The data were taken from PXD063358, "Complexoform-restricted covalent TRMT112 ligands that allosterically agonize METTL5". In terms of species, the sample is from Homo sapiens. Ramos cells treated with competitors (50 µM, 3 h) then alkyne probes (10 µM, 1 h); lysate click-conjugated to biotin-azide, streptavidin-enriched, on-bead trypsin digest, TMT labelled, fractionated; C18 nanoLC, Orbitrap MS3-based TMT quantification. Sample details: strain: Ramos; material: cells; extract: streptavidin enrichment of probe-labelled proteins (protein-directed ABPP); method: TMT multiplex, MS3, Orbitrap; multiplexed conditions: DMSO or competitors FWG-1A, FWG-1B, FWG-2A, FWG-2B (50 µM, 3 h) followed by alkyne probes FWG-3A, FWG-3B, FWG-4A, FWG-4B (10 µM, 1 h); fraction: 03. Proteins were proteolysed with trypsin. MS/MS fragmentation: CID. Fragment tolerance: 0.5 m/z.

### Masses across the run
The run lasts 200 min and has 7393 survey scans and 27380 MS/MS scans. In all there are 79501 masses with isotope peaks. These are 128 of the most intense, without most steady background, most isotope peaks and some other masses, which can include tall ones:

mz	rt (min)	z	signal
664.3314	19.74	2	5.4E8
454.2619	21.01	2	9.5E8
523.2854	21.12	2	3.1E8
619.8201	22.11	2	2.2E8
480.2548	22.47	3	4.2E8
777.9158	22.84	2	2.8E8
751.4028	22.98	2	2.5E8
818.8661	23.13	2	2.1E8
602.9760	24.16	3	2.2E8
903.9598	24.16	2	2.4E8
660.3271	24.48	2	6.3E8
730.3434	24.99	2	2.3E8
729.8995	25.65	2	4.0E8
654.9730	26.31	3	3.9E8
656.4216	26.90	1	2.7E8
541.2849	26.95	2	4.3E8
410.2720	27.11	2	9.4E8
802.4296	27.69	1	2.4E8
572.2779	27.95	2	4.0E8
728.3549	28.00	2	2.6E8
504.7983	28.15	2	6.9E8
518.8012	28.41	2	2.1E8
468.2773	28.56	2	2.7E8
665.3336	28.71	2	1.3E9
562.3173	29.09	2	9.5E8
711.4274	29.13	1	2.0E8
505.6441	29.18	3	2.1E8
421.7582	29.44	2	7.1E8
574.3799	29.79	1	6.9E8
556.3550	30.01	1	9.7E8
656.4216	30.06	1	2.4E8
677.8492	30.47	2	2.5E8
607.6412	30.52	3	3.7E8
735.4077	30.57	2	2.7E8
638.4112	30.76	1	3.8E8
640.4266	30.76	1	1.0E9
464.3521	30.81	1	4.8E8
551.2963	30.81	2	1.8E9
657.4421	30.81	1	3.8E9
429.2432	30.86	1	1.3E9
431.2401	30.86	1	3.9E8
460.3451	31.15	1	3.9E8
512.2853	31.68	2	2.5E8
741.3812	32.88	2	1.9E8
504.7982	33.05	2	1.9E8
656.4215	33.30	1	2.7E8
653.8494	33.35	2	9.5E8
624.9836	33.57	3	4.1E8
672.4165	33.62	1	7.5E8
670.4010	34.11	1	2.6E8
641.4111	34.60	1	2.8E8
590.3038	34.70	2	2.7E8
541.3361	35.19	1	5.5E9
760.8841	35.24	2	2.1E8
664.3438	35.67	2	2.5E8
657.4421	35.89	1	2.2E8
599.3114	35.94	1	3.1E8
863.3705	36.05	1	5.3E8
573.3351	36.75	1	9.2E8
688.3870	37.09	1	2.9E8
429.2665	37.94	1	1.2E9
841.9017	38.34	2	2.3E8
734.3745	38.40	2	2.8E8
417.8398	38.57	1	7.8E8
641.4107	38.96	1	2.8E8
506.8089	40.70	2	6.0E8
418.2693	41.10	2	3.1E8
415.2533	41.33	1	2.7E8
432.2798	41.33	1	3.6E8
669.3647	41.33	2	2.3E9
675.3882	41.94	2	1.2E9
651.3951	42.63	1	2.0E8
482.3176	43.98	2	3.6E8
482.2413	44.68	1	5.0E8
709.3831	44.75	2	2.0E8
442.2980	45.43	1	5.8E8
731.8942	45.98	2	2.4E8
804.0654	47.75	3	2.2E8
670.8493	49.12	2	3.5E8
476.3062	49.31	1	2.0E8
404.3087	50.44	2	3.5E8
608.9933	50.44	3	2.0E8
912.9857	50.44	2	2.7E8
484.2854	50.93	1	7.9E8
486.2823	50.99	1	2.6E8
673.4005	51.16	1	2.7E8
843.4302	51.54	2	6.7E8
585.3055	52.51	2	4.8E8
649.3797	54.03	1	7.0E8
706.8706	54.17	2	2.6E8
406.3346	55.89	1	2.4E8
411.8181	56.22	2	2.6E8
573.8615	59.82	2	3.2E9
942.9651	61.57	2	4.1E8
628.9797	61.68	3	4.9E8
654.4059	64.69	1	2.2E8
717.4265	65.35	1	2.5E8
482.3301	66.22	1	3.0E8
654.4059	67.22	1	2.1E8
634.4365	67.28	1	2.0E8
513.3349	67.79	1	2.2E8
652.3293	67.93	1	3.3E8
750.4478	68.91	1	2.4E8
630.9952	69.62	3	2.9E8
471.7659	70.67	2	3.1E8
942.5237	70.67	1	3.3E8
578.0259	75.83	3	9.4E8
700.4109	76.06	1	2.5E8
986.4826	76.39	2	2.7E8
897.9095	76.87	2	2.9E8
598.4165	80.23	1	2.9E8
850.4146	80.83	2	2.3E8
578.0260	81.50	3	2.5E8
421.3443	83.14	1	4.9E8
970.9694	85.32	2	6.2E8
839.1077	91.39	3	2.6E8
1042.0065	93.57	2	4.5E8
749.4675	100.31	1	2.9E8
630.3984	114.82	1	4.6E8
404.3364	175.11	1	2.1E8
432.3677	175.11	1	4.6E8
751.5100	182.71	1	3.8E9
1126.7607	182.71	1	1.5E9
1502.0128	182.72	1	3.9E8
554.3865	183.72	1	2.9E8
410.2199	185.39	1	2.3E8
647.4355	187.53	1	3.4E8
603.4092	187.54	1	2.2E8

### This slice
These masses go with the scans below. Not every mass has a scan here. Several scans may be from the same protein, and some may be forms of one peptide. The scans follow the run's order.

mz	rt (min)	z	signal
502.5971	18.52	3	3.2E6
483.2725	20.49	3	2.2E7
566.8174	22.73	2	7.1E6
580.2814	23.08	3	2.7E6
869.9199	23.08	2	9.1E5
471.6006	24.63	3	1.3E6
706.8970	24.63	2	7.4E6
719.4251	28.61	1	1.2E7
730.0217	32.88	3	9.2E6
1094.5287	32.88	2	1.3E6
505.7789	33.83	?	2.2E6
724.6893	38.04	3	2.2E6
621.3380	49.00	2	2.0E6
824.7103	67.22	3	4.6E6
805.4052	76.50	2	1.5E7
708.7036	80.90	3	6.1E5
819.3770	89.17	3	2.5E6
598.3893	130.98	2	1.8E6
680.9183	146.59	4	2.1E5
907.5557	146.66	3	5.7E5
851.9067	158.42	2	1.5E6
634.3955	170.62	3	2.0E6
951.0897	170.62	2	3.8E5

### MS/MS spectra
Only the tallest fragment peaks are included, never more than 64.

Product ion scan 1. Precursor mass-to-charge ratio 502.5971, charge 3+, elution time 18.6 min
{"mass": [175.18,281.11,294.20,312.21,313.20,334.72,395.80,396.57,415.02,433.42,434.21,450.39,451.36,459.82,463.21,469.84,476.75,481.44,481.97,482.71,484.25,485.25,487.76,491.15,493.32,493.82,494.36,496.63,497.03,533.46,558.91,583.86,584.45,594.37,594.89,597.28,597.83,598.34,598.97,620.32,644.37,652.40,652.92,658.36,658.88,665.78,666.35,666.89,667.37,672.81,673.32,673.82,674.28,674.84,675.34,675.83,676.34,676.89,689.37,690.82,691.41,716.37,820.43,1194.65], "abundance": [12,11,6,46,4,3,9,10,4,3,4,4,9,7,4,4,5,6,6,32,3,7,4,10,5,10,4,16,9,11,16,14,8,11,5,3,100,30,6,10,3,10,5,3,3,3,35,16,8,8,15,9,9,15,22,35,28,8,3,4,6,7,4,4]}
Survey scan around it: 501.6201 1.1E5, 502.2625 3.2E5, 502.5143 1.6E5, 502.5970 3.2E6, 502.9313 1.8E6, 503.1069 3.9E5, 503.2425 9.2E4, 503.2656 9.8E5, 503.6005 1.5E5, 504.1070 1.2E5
Peak annotations: 175.18 is y1; 312.21 is y2; 716.37 is y5; 487.76 is y7(2+); 395.80 is b4(2+); 533.46 is b6(2+); 1194.65 is b7; 597.83 is b7(2+); 666.35 is b8(2+); 294.20 is y2-18; 644.37 is b3-17; 496.63 is p-18(3+)
Top hit: [+304.2071]-AREEFQEHR, probability 95%
Protein: tRNA (adenine(58)-N(1))-methyltransferase catalytic subunit TRMT61A (TRMT61A, Q96FX7)

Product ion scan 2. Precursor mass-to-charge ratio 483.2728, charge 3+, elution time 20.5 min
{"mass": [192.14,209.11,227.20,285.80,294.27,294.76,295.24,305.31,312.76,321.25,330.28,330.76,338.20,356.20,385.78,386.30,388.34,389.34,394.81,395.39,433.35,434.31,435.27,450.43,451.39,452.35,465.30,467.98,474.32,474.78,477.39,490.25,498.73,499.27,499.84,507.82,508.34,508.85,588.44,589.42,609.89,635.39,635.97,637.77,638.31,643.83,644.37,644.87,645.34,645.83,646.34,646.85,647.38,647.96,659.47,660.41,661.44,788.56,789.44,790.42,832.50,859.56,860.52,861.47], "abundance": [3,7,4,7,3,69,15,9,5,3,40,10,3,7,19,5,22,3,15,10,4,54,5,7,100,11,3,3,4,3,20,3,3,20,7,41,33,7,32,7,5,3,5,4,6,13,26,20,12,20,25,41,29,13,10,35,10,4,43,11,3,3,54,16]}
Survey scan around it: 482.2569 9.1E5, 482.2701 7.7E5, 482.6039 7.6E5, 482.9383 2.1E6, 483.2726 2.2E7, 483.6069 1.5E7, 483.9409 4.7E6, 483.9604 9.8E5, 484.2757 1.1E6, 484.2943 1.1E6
Peak annotations: 451.39 is y1; 588.44 is y2; 294.76 is y2(2+); 659.47 is y3; 330.28 is y3(2+); 788.56 is y4; 394.81 is y4(2+); 507.82 is y6(2+); 434.31 is b1; 660.41 is b3; 789.44 is b4; 395.39 is b4(2+); 860.52 is b5; 499.27 is b6(2+); 433.35 is y1-18; 385.78 is y4-18(2+); 477.39 is p-18(3+); 435.27 is b1 13C; 452.35 is y1 13C; 589.42 is y2 13C; 661.44 is b3 13C; 790.42 is b4 13C; 861.47 is b5 13C
Top hit: [+304.2071]-EPEEAHK[+304.2071], probability 99%
Protein: Polynucleotide 5'-hydroxyl-kinase NOL9 (NOL9, Q5SY16)

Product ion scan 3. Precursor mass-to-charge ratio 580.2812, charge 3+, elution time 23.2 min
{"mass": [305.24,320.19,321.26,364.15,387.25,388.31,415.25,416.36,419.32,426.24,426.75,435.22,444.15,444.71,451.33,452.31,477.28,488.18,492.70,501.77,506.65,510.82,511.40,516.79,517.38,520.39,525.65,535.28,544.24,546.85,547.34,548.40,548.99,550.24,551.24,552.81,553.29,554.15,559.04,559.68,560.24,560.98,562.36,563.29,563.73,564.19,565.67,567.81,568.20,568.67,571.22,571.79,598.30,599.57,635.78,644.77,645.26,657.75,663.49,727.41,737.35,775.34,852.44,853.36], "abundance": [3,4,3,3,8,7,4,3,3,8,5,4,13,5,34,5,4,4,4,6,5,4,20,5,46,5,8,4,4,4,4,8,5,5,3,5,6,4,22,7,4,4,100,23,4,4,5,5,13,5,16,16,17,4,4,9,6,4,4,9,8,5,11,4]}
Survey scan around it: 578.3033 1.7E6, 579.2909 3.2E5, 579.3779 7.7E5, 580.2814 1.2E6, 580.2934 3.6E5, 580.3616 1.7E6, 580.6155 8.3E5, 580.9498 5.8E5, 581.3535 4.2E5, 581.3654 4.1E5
Peak annotations: 451.33 is y1; 598.30 is y2; 727.41 is y3; 444.15 is y4(2+); 501.77 is y5(2+); 517.38 is y7(3+); 737.35 is b3; 852.44 is b4; 571.22 is b6(2+); 644.77 is b7(2+); 562.36 is b6-18(2+); 452.31 is y1 13C; 853.36 is b4 13C
Top hit: [+42.0106]-M[+15.9949]DK[+304.2071]DC[+57.0215]EM[+15.9949]K[+304.2071], probability 99%
Protein: Methylated-DNA--protein-cysteine methyltransferase (MGMT, P16455)

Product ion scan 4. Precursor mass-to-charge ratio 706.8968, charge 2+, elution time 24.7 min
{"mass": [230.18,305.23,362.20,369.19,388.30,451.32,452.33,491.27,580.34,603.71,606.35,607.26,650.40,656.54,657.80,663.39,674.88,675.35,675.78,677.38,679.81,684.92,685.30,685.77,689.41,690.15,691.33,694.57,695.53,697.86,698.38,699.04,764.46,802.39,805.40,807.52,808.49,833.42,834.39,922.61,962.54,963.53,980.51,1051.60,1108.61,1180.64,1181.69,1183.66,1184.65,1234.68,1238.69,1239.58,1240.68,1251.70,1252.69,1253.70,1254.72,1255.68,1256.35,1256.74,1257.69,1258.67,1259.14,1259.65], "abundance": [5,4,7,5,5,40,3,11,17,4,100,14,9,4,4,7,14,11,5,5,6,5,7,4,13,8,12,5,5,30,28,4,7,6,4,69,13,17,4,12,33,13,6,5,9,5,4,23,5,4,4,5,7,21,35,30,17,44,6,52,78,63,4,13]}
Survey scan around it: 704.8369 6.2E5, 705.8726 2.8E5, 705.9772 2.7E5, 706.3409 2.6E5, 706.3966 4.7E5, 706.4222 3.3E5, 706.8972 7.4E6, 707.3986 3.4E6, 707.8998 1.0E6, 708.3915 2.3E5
Peak annotations: 451.32 is y1; 580.34 is y2; 807.52 is y4; 922.61 is y5; 1051.60 is y6; 362.20 is b1; 491.27 is b2; 606.35 is b3; 833.42 is b5; 962.54 is b6; 691.33 is y3-17; 677.38 is a4; 697.86 is p-18(2+); 452.33 is y1 13C; 607.26 is b3 13C; 808.49 is y4 13C; 834.39 is b5 13C; 963.53 is b6 13C
Top hit: [+304.2071]-GEDVQEK[+304.2071], probability 95%
Protein: Probable helicase with zinc finger domain (HELZ, P42694)

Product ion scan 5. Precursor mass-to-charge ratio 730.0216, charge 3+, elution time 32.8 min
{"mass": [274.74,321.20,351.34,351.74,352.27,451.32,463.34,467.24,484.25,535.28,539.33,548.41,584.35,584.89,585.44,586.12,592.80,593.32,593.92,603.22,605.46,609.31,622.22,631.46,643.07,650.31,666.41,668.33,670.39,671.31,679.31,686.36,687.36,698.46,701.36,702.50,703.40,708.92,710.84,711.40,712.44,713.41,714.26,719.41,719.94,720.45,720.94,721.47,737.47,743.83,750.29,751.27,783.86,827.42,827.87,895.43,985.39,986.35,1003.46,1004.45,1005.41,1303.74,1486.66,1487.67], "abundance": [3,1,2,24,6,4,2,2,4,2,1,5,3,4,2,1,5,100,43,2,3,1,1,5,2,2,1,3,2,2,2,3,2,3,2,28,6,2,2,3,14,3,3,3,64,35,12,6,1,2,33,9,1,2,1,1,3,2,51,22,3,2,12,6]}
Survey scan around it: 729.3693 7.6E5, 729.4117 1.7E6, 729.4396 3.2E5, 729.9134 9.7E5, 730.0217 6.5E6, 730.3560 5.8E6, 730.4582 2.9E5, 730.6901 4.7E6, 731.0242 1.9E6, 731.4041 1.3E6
Peak annotations: 451.32 is y1; 548.41 is y2; 274.74 is y2(2+); 605.46 is y3; 702.50 is y4; 351.74 is y4(2+); 593.32 is y10(2+); 643.07 is y11(2+); 719.94 is y13(2+); 622.22 is b5; 750.29 is b7; 1003.46 is b10; 1486.66 is b16; 584.35 is y10-18(2+); 985.39 is b10-18; 703.40 is y4 13C; 751.27 is b7 13C; 986.35 is b10-18 13C; 1004.45 is b10 13C; 1487.67 is b16 13C
Top hit: M[+15.9949]EEESGAPGVPSGNGAPGPK[+304.2071], probability 99%
Protein: Heterogeneous nuclear ribonucleoprotein M (HNRNPM, P52272)

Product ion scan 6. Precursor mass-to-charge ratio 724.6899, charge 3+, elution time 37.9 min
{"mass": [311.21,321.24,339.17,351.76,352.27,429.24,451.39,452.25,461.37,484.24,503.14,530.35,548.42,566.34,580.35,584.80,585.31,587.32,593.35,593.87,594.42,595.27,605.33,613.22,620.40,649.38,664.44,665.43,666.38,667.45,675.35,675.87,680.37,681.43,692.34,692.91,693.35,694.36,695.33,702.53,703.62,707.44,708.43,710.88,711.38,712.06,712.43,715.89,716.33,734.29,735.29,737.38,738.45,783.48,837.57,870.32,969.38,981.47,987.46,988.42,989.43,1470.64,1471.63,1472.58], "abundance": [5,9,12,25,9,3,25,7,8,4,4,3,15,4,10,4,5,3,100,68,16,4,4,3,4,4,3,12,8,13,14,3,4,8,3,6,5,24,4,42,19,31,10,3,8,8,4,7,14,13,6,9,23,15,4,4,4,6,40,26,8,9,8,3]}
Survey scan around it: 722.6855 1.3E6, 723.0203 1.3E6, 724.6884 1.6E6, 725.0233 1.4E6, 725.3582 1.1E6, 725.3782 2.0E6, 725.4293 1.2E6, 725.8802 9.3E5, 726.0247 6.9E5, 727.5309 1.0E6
Against scan 5, this peptide measures about 16.00 Da lighter. Recurring here: that scan's y1, y2, y4, y4(2+) and y10(2+). Shifted by that mass: scan 5's b7 to 734.29, b10 to 987.46, b16 to 1470.64.
Peak annotations: 451.39 is y1; 548.42 is y2; 702.53 is y4; 351.76 is y4(2+); 593.35 is y10(2+); 734.29 is b7; 987.46 is b10; 1470.64 is b16; 530.35 is y2-18; 716.33 is b7-18; 870.32 is b9-18; 969.38 is b10-18; 452.25 is y1 13C; 703.62 is y4 13C; 735.29 is b7 13C; 988.42 is b10 13C; 1471.63 is b16 13C
Top hit: MEEESGAPGVPSGNGAPGPK[+304.2071], probability 90%
Protein: Heterogeneous nuclear ribonucleoprotein M (HNRNPM, P52272)

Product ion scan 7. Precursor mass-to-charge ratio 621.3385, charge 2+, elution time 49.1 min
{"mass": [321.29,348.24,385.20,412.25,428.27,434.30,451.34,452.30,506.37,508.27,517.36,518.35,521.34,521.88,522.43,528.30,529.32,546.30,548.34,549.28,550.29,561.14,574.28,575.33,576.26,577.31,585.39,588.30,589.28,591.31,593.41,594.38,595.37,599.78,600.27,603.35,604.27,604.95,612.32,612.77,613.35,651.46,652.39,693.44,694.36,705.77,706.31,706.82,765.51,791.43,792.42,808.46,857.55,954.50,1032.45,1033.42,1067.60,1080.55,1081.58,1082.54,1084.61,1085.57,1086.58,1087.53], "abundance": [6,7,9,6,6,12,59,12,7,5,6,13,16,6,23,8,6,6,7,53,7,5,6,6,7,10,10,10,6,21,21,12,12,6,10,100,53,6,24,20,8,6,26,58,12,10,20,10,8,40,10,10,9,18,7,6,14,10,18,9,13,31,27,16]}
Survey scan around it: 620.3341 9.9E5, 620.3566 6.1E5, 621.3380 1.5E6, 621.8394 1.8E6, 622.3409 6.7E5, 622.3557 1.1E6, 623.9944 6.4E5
Peak annotations: 451.34 is y3; 693.44 is y5; 808.46 is y6; 434.30 is b1; 549.28 is b2; 791.43 is b4; 954.50 is b5; 1067.60 is b6; 521.34 is a2; 612.32 is p-18(2+); 452.30 is y3 13C; 550.29 is b2 13C; 694.36 is y5 13C; 792.42 is b4 13C
Top hit: [+304.2071]-EDIEYIR, probability 95%
Protein: Phosphatidylinositol 4,5-bisphosphate 3-kinase catalytic subunit gamma isoform (PIK3CG, P48736)

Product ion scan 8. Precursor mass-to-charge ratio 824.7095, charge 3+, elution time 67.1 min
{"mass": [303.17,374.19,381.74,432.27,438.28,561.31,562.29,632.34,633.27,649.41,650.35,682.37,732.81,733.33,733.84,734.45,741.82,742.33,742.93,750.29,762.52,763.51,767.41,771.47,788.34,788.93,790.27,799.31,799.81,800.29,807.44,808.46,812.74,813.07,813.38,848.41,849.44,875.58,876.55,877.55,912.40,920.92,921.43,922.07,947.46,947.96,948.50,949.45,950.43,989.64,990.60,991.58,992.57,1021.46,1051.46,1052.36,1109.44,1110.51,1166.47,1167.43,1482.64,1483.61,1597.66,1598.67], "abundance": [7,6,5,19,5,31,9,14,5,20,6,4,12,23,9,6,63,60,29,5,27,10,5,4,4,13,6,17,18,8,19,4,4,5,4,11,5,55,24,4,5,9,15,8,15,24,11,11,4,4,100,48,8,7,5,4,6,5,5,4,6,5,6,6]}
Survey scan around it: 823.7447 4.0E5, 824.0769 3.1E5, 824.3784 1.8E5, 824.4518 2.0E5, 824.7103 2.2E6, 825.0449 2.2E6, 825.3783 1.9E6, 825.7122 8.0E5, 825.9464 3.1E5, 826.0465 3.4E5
Peak annotations: 303.17 is y2; 432.27 is y3; 561.31 is y4; 632.34 is y5; 733.33 is y6; 848.41 is y7; 949.45 is y8; 1109.44 is y9; 1482.64 is y12; 741.82 is y12(2+); 1597.66 is y13; 799.31 is y13(2+); 947.96 is y16(2+); 649.41 is b4; 762.52 is b5; 875.58 is b6; 990.60 is b7; 682.37 is b10(2+); 813.07 is b12(2+); 920.92 is b14(2+); 732.81 is y12-18(2+); 947.46 is b15-18(2+); 562.29 is y4 13C; 633.27 is y5 13C; 650.35 is b4 13C; 763.51 is b5 13C; 849.44 is y7 13C; 876.55 is b6 13C; 950.43 is y8 13C; 1110.51 is y9 13C; 1483.61 is y12 13C; 1598.67 is y13 13C
Top hit: [+304.2071]-DASALLDPM[+15.9949]EC[+57.0215]TDTAEEQR, probability 99%
Protein: Mini-chromosome maintenance complex-binding protein (MCMBP, Q9BTE3)

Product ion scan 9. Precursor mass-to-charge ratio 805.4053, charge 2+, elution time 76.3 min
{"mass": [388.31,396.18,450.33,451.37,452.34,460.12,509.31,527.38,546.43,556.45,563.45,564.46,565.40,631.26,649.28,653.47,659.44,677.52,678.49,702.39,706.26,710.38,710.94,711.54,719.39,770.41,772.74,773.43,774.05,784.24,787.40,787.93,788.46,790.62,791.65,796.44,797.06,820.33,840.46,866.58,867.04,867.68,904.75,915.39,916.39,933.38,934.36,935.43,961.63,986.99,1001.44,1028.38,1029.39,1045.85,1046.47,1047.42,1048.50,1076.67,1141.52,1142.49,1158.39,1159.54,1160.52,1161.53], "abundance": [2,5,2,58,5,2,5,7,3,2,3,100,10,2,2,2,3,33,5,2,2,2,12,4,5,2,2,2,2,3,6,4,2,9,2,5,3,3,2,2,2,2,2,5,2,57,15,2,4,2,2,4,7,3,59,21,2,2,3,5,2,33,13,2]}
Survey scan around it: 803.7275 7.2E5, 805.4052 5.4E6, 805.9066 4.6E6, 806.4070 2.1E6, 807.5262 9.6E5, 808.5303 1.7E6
Peak annotations: 451.37 is y1; 564.46 is y2; 677.52 is y3; 790.62 is y4; 904.75 is y5; 961.63 is y6; 1076.67 is y7; 653.47 is y10(2+); 710.94 is y11(2+); 649.28 is b6; 706.26 is b7; 820.33 is b8; 933.38 is b9; 1046.47 is b10; 1159.54 is b11; 546.43 is y2-18; 659.44 is y3-18; 631.26 is b6-18; 915.39 is b9-18; 1028.38 is b10-18; 1029.39 is b10-17; 1141.52 is b11-18; 1142.49 is b11-17; 796.44 is p-18(2+); 452.34 is y1 13C; 565.40 is y2 13C; 678.49 is y3 13C; 791.65 is y4 13C; 934.36 is b9 13C; 1047.42 is b10 13C; 1160.52 is b11 13C
Top hit: [+42.0106]-M[+15.9949]DGGDDGNLIIK[+304.2071], probability 99%
Protein: PSME3-interacting protein (PSME3IP1, Q9GZU8)

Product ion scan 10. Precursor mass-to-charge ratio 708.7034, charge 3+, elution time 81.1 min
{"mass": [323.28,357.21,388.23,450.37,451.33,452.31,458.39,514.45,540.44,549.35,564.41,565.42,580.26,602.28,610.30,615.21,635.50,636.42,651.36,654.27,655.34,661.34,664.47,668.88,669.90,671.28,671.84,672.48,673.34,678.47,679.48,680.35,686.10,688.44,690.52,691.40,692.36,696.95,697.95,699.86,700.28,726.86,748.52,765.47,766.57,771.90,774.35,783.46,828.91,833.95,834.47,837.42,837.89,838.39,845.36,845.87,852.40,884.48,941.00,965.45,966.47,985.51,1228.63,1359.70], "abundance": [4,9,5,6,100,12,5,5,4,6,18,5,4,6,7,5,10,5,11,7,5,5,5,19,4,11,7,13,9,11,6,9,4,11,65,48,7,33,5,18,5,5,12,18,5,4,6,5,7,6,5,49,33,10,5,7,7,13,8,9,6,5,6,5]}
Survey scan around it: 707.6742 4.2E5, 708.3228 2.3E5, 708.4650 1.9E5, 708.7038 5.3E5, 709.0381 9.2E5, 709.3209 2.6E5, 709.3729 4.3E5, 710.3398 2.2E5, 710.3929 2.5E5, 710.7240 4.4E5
Peak annotations: 451.33 is y1; 564.41 is y2; 678.47 is y3; 765.47 is y4; 965.45 is y6; 726.86 is y10(2+); 783.46 is y11(2+); 833.95 is y12(2+); 884.48 is y13(2+); 941.00 is y14(2+); 357.21 is b3; 672.48 is b6; 580.26 is b10(2+); 1359.70 is b12; 680.35 is b12(2+); 837.42 is b15(2+); 748.52 is y4-17; 654.27 is b6-18; 1228.63 is b11-18; 671.28 is b12-18(2+); 771.90 is b14-18(2+); 452.31 is y1 13C; 565.42 is y2 13C; 766.57 is y4 13C; 966.47 is y6 13C
Top hit: NEITTLNEEDSISNLK[+304.2071], probability 99%
Protein: Isoform 3 of Ninein (NIN, Q8N4C6-10) (or a close relative)

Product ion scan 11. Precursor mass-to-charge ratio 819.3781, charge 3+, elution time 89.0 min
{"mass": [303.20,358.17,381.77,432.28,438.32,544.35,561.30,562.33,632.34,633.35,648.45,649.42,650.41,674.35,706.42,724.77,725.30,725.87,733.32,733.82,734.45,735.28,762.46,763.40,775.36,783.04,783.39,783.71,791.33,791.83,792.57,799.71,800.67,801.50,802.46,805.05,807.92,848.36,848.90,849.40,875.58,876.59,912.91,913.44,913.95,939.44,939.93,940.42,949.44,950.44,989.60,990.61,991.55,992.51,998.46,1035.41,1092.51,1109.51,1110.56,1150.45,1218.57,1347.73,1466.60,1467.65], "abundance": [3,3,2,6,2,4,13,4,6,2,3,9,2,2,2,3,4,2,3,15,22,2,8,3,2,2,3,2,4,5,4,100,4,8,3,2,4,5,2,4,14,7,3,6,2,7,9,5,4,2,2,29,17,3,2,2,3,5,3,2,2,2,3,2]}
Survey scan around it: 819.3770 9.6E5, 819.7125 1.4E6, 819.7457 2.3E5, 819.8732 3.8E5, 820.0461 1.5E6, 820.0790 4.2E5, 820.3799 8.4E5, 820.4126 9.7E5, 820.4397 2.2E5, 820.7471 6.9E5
Compared with scan 8, the neutral mass is about 15.99 Da lighter. The peaks in common include scan 8's b7, y2, y3, y4, y5, y6, y8 and y9. Moved by the same mass, divided by the ion's charge: scan 8's b14(2+) to 912.91, y12 to 1466.60, y12(2+) to 733.82, y13(2+) to 791.33, y16(2+) to 939.93.
Peak annotations: 303.20 is y2; 432.28 is y3; 561.30 is y4; 632.34 is y5; 733.32 is y6; 949.44 is y8; 1109.51 is y9; 1466.60 is y12; 733.82 is y12(2+); 791.33 is y13(2+); 939.93 is y16(2+); 649.42 is b4; 762.46 is b5; 875.58 is b6; 990.61 is b7; 1347.73 is b10; 912.91 is b14(2+); 1092.51 is y9-17; 562.33 is y4 13C; 633.35 is y5 13C; 650.41 is b4 13C; 763.40 is b5 13C; 876.59 is b6 13C; 950.44 is y8 13C; 991.55 is b7 13C; 1110.56 is y9 13C; 1467.65 is y12 13C
Top hit: [+304.2071]-DASALLDPMEC[+57.0215]TDTAEEQR, probability 99%
Protein: Mini-chromosome maintenance complex-binding protein (MCMBP, Q9BTE3)

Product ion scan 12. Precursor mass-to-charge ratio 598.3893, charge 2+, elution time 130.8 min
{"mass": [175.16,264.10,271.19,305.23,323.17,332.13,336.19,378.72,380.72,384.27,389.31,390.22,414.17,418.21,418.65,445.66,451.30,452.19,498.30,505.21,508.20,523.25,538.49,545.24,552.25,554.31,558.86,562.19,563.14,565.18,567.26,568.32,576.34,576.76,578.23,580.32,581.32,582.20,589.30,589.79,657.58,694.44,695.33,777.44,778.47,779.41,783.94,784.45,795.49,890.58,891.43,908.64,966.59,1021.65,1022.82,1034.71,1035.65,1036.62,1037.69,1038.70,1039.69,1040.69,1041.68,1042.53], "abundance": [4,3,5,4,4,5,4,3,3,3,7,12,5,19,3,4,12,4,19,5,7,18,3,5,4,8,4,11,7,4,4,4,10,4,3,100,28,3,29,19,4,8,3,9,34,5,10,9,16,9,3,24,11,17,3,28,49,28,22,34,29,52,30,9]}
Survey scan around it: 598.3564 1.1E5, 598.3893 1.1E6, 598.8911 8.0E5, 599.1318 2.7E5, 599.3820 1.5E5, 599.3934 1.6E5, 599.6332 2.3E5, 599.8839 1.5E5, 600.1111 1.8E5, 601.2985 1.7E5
Peak annotations: 175.16 is y1; 778.47 is y6; 418.21 is b1; 581.32 is b2; 694.44 is b3; 795.49 is b4; 908.64 is b5; 1021.65 is b6; 271.19 is y2-17; 384.27 is y3-17; 777.44 is b4-18; 890.58 is b5-18; 390.22 is a1 or y6(2+); 589.30 is p-18(2+); 582.20 is b2 13C; 695.33 is b3 13C; 779.41 is y6 13C; 891.43 is b5-18 13C; 1022.82 is b6 13C
Top hit: [+304.2071]-IYLTLLR, probability 75%; alternatively [+304.2071]-LYITLIR, probability 25%
The sequence fits with Ile and with Leu.
Protein: Mini-chromosome maintenance complex-binding protein (MCMBP, Q9BTE3) (or a close relative)

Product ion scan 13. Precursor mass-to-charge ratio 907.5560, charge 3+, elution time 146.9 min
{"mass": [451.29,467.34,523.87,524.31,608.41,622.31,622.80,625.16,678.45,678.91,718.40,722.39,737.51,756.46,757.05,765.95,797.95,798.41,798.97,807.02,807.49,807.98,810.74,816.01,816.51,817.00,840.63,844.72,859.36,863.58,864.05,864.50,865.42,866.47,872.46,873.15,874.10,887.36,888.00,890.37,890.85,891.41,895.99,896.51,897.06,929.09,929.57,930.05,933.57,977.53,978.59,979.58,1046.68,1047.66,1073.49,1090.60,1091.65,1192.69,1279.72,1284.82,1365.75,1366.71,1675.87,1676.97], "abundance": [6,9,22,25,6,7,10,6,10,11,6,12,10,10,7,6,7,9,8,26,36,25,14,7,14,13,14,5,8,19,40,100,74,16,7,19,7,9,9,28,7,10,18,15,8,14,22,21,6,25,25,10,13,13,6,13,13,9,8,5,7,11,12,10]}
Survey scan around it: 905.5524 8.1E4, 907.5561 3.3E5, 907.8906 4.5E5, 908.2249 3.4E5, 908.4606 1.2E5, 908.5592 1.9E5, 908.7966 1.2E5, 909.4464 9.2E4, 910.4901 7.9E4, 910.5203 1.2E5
Peak annotations: 864.50 is y7; 977.53 is y8; 1090.60 is y9; 1365.75 is y12; 737.51 is b1; 933.57 is b3; 467.34 is b3(2+); 1046.68 is b4; 524.31 is b4(2+); 622.31 is b6(2+); 678.91 is b7(2+); 765.95 is b9(2+); 816.01 is b10(2+); 872.46 is b11(2+); 929.57 is b12(2+); 1073.49 is y9-17; 756.46 is b9-18(2+); 807.02 is b10-18(2+); 863.58 is b11-18(2+)
Top hit: [+304.2071]-K[+304.2071]PVIPVLSSTILPSTYQIR, probability 99%
Protein: Phosphoinositide 3-kinase regulatory subunit 4 (PIK3R4, Q99570)

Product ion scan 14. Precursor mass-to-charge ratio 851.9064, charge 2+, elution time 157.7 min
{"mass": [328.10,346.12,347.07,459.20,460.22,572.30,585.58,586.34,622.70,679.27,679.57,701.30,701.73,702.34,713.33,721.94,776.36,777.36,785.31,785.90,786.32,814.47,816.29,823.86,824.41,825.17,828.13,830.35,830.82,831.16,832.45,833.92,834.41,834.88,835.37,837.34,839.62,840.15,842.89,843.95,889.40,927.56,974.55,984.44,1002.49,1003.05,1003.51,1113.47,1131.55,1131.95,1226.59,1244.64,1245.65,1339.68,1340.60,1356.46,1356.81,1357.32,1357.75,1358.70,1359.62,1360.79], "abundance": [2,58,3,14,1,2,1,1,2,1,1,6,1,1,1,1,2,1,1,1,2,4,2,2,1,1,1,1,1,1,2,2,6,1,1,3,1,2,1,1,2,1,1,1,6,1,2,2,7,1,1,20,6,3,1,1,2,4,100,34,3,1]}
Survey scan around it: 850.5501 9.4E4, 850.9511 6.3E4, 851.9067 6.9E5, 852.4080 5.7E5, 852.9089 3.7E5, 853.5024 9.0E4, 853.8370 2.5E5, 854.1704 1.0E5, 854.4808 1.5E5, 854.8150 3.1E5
Peak annotations: 346.12 is y3; 459.20 is y4; 572.30 is y5; 701.30 is y6; 814.47 is y7; 776.36 is b7; 1002.49 is b9; 1131.55 is b10; 1244.64 is b11; 1357.75 is b12; 1339.68 is b12-18; 460.22 is y4 13C; 777.36 is b7 13C; 1245.65 is b11 13C; 1340.60 is b12-18 13C; 1358.70 is b12 13C
Top hit: IDGVEDM[+15.9949]LLELLPDD, probability 90%
Protein: T-cell leukemia/lymphoma protein 1A (TCL1A, P56279)

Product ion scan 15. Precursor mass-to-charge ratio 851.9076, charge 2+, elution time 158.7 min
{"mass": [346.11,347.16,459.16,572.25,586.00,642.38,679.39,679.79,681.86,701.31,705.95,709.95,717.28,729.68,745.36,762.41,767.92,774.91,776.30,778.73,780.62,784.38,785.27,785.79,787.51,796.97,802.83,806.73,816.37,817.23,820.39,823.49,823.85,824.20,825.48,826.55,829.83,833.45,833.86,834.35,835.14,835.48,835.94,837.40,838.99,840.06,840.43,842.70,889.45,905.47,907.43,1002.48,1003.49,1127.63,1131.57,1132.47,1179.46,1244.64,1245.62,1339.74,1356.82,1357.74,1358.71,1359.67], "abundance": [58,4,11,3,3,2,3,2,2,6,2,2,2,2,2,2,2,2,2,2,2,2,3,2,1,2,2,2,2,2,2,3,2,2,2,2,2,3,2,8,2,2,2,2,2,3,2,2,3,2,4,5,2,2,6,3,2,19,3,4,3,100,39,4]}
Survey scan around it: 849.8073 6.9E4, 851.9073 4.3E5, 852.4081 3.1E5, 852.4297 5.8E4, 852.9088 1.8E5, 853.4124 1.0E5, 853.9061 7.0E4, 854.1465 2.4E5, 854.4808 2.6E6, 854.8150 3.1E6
The same precursor as scan 14. Recurring here: scan 14's b9, b10, b11, b12, y3, y4, y5 and y6.
Peak annotations: 346.11 is y3; 459.16 is y4; 572.25 is y5; 701.31 is y6; 776.30 is b7; 889.45 is b8; 1002.48 is b9; 1131.57 is b10; 1244.64 is b11; 1357.74 is b12; 1339.74 is b12-18; 1003.49 is b9 13C; 1132.47 is b10 13C; 1245.62 is b11 13C; 1358.71 is b12 13C
Top hit: IDGVEDM[+15.9949]LLELLPDD, probability 90%
Protein: T-cell leukemia/lymphoma protein 1A (TCL1A, P56279)

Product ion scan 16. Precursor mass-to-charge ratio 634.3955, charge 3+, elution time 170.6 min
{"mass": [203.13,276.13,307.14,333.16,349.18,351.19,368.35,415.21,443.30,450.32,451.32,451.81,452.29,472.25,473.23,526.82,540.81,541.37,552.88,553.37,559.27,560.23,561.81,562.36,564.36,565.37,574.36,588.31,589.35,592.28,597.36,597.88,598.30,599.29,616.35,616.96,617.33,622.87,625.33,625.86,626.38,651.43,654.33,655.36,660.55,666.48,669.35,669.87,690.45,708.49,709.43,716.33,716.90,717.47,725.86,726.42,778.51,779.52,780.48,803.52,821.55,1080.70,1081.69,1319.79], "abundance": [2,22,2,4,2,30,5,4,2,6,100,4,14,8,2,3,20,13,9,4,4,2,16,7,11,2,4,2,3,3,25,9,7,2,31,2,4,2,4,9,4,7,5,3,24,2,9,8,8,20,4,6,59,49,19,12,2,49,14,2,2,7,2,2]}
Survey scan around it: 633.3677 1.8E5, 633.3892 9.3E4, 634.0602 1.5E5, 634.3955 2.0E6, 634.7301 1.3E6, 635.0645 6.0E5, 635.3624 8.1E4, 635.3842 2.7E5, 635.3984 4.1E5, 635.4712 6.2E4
Peak annotations: 451.32 is y1; 564.36 is y2; 651.43 is y3; 708.49 is y4; 821.55 is y5; 561.81 is y8(2+); 666.48 is b3; 779.52 is b4; 1080.70 is b7; 540.81 is b7(2+); 597.36 is b8(2+); 625.86 is b9(2+); 669.35 is b10(2+); 725.86 is b11(2+); 690.45 is y4-18; 803.52 is y5-18; 552.88 is y8-18(2+); 616.96 is b9-18(2+); 1319.79 is b10-18; 660.55 is b10-18(2+); 716.90 is b11-18(2+); 565.37 is y2 13C; 709.43 is y4 13C; 780.48 is b4 13C; 1081.69 is b7 13C
Top hit: [+304.2071]-LTFIPGFIGSLK[+304.2071], probability 99%
Protein: Erbin (ERBIN, Q96RT1)

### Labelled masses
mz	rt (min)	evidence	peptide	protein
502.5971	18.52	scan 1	[+304.2071]-AREEFQEHR	TRMT61A
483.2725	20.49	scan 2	[+304.2071]-EPEEAHK[+304.2071]	NOL9
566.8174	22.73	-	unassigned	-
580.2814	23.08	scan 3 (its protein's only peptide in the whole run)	[+42.0106]-M[+15.9949]DK[+304.2071]DC[+57.0215]EM[+15.9949]K[+304.2071]	MGMT (rests on one peptide)
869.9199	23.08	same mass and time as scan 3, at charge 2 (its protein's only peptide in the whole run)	[+42.0106]-M[+15.9949]DK[+304.2071]DC[+57.0215]EM[+15.9949]K[+304.2071]	MGMT (rests on one peptide)
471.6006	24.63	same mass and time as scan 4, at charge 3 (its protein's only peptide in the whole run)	[+304.2071]-GEDVQEK[+304.2071]	HELZ (rests on one peptide)
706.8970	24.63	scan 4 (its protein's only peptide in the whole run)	[+304.2071]-GEDVQEK[+304.2071]	HELZ (rests on one peptide)
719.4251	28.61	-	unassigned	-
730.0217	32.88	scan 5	M[+15.9949]EEESGAPGVPSGNGAPGPK[+304.2071]	HNRNPM
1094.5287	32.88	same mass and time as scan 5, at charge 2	M[+15.9949]EEESGAPGVPSGNGAPGPK[+304.2071]	HNRNPM
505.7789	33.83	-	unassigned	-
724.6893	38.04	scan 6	MEEESGAPGVPSGNGAPGPK[+304.2071]	HNRNPM
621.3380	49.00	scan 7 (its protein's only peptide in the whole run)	[+304.2071]-EDIEYIR	PIK3CG (rests on one peptide)
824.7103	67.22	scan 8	[+304.2071]-DASALLDPM[+15.9949]EC[+57.0215]TDTAEEQR	MCMBP
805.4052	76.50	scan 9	[+42.0106]-M[+15.9949]DGGDDGNLIIK[+304.2071]	PSME3IP1
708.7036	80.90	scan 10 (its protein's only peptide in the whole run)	NEITTLNEEDSISNLK[+304.2071]	NIN (or a close relative) (rests on one peptide)
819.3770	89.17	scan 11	[+304.2071]-DASALLDPMEC[+57.0215]TDTAEEQR	MCMBP
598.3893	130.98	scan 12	[+304.2071]-IYLTLLR (I or L uncertain)	MCMBP (or a close relative)
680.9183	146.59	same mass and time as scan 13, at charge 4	[+304.2071]-K[+304.2071]PVIPVLSSTILPSTYQIR	PIK3R4
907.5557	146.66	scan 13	[+304.2071]-K[+304.2071]PVIPVLSSTILPSTYQIR	PIK3R4
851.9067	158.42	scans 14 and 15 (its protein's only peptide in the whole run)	IDGVEDM[+15.9949]LLELLPDD	TCL1A (rests on one peptide)
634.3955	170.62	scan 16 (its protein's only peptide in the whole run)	[+304.2071]-LTFIPGFIGSLK[+304.2071]	ERBIN (rests on one peptide)
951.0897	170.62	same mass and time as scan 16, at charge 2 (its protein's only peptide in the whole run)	[+304.2071]-LTFIPGFIGSLK[+304.2071]	ERBIN (rests on one peptide)

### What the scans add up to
- Scans 8, 11 and 12: 2 peptides of Mini-chromosome maintenance complex-binding protein (MCMBP, Q9BTE3). These scans cover residues 277-295 and 553-559 of its 642 residues. 1 of the peptides could also come from a close relative.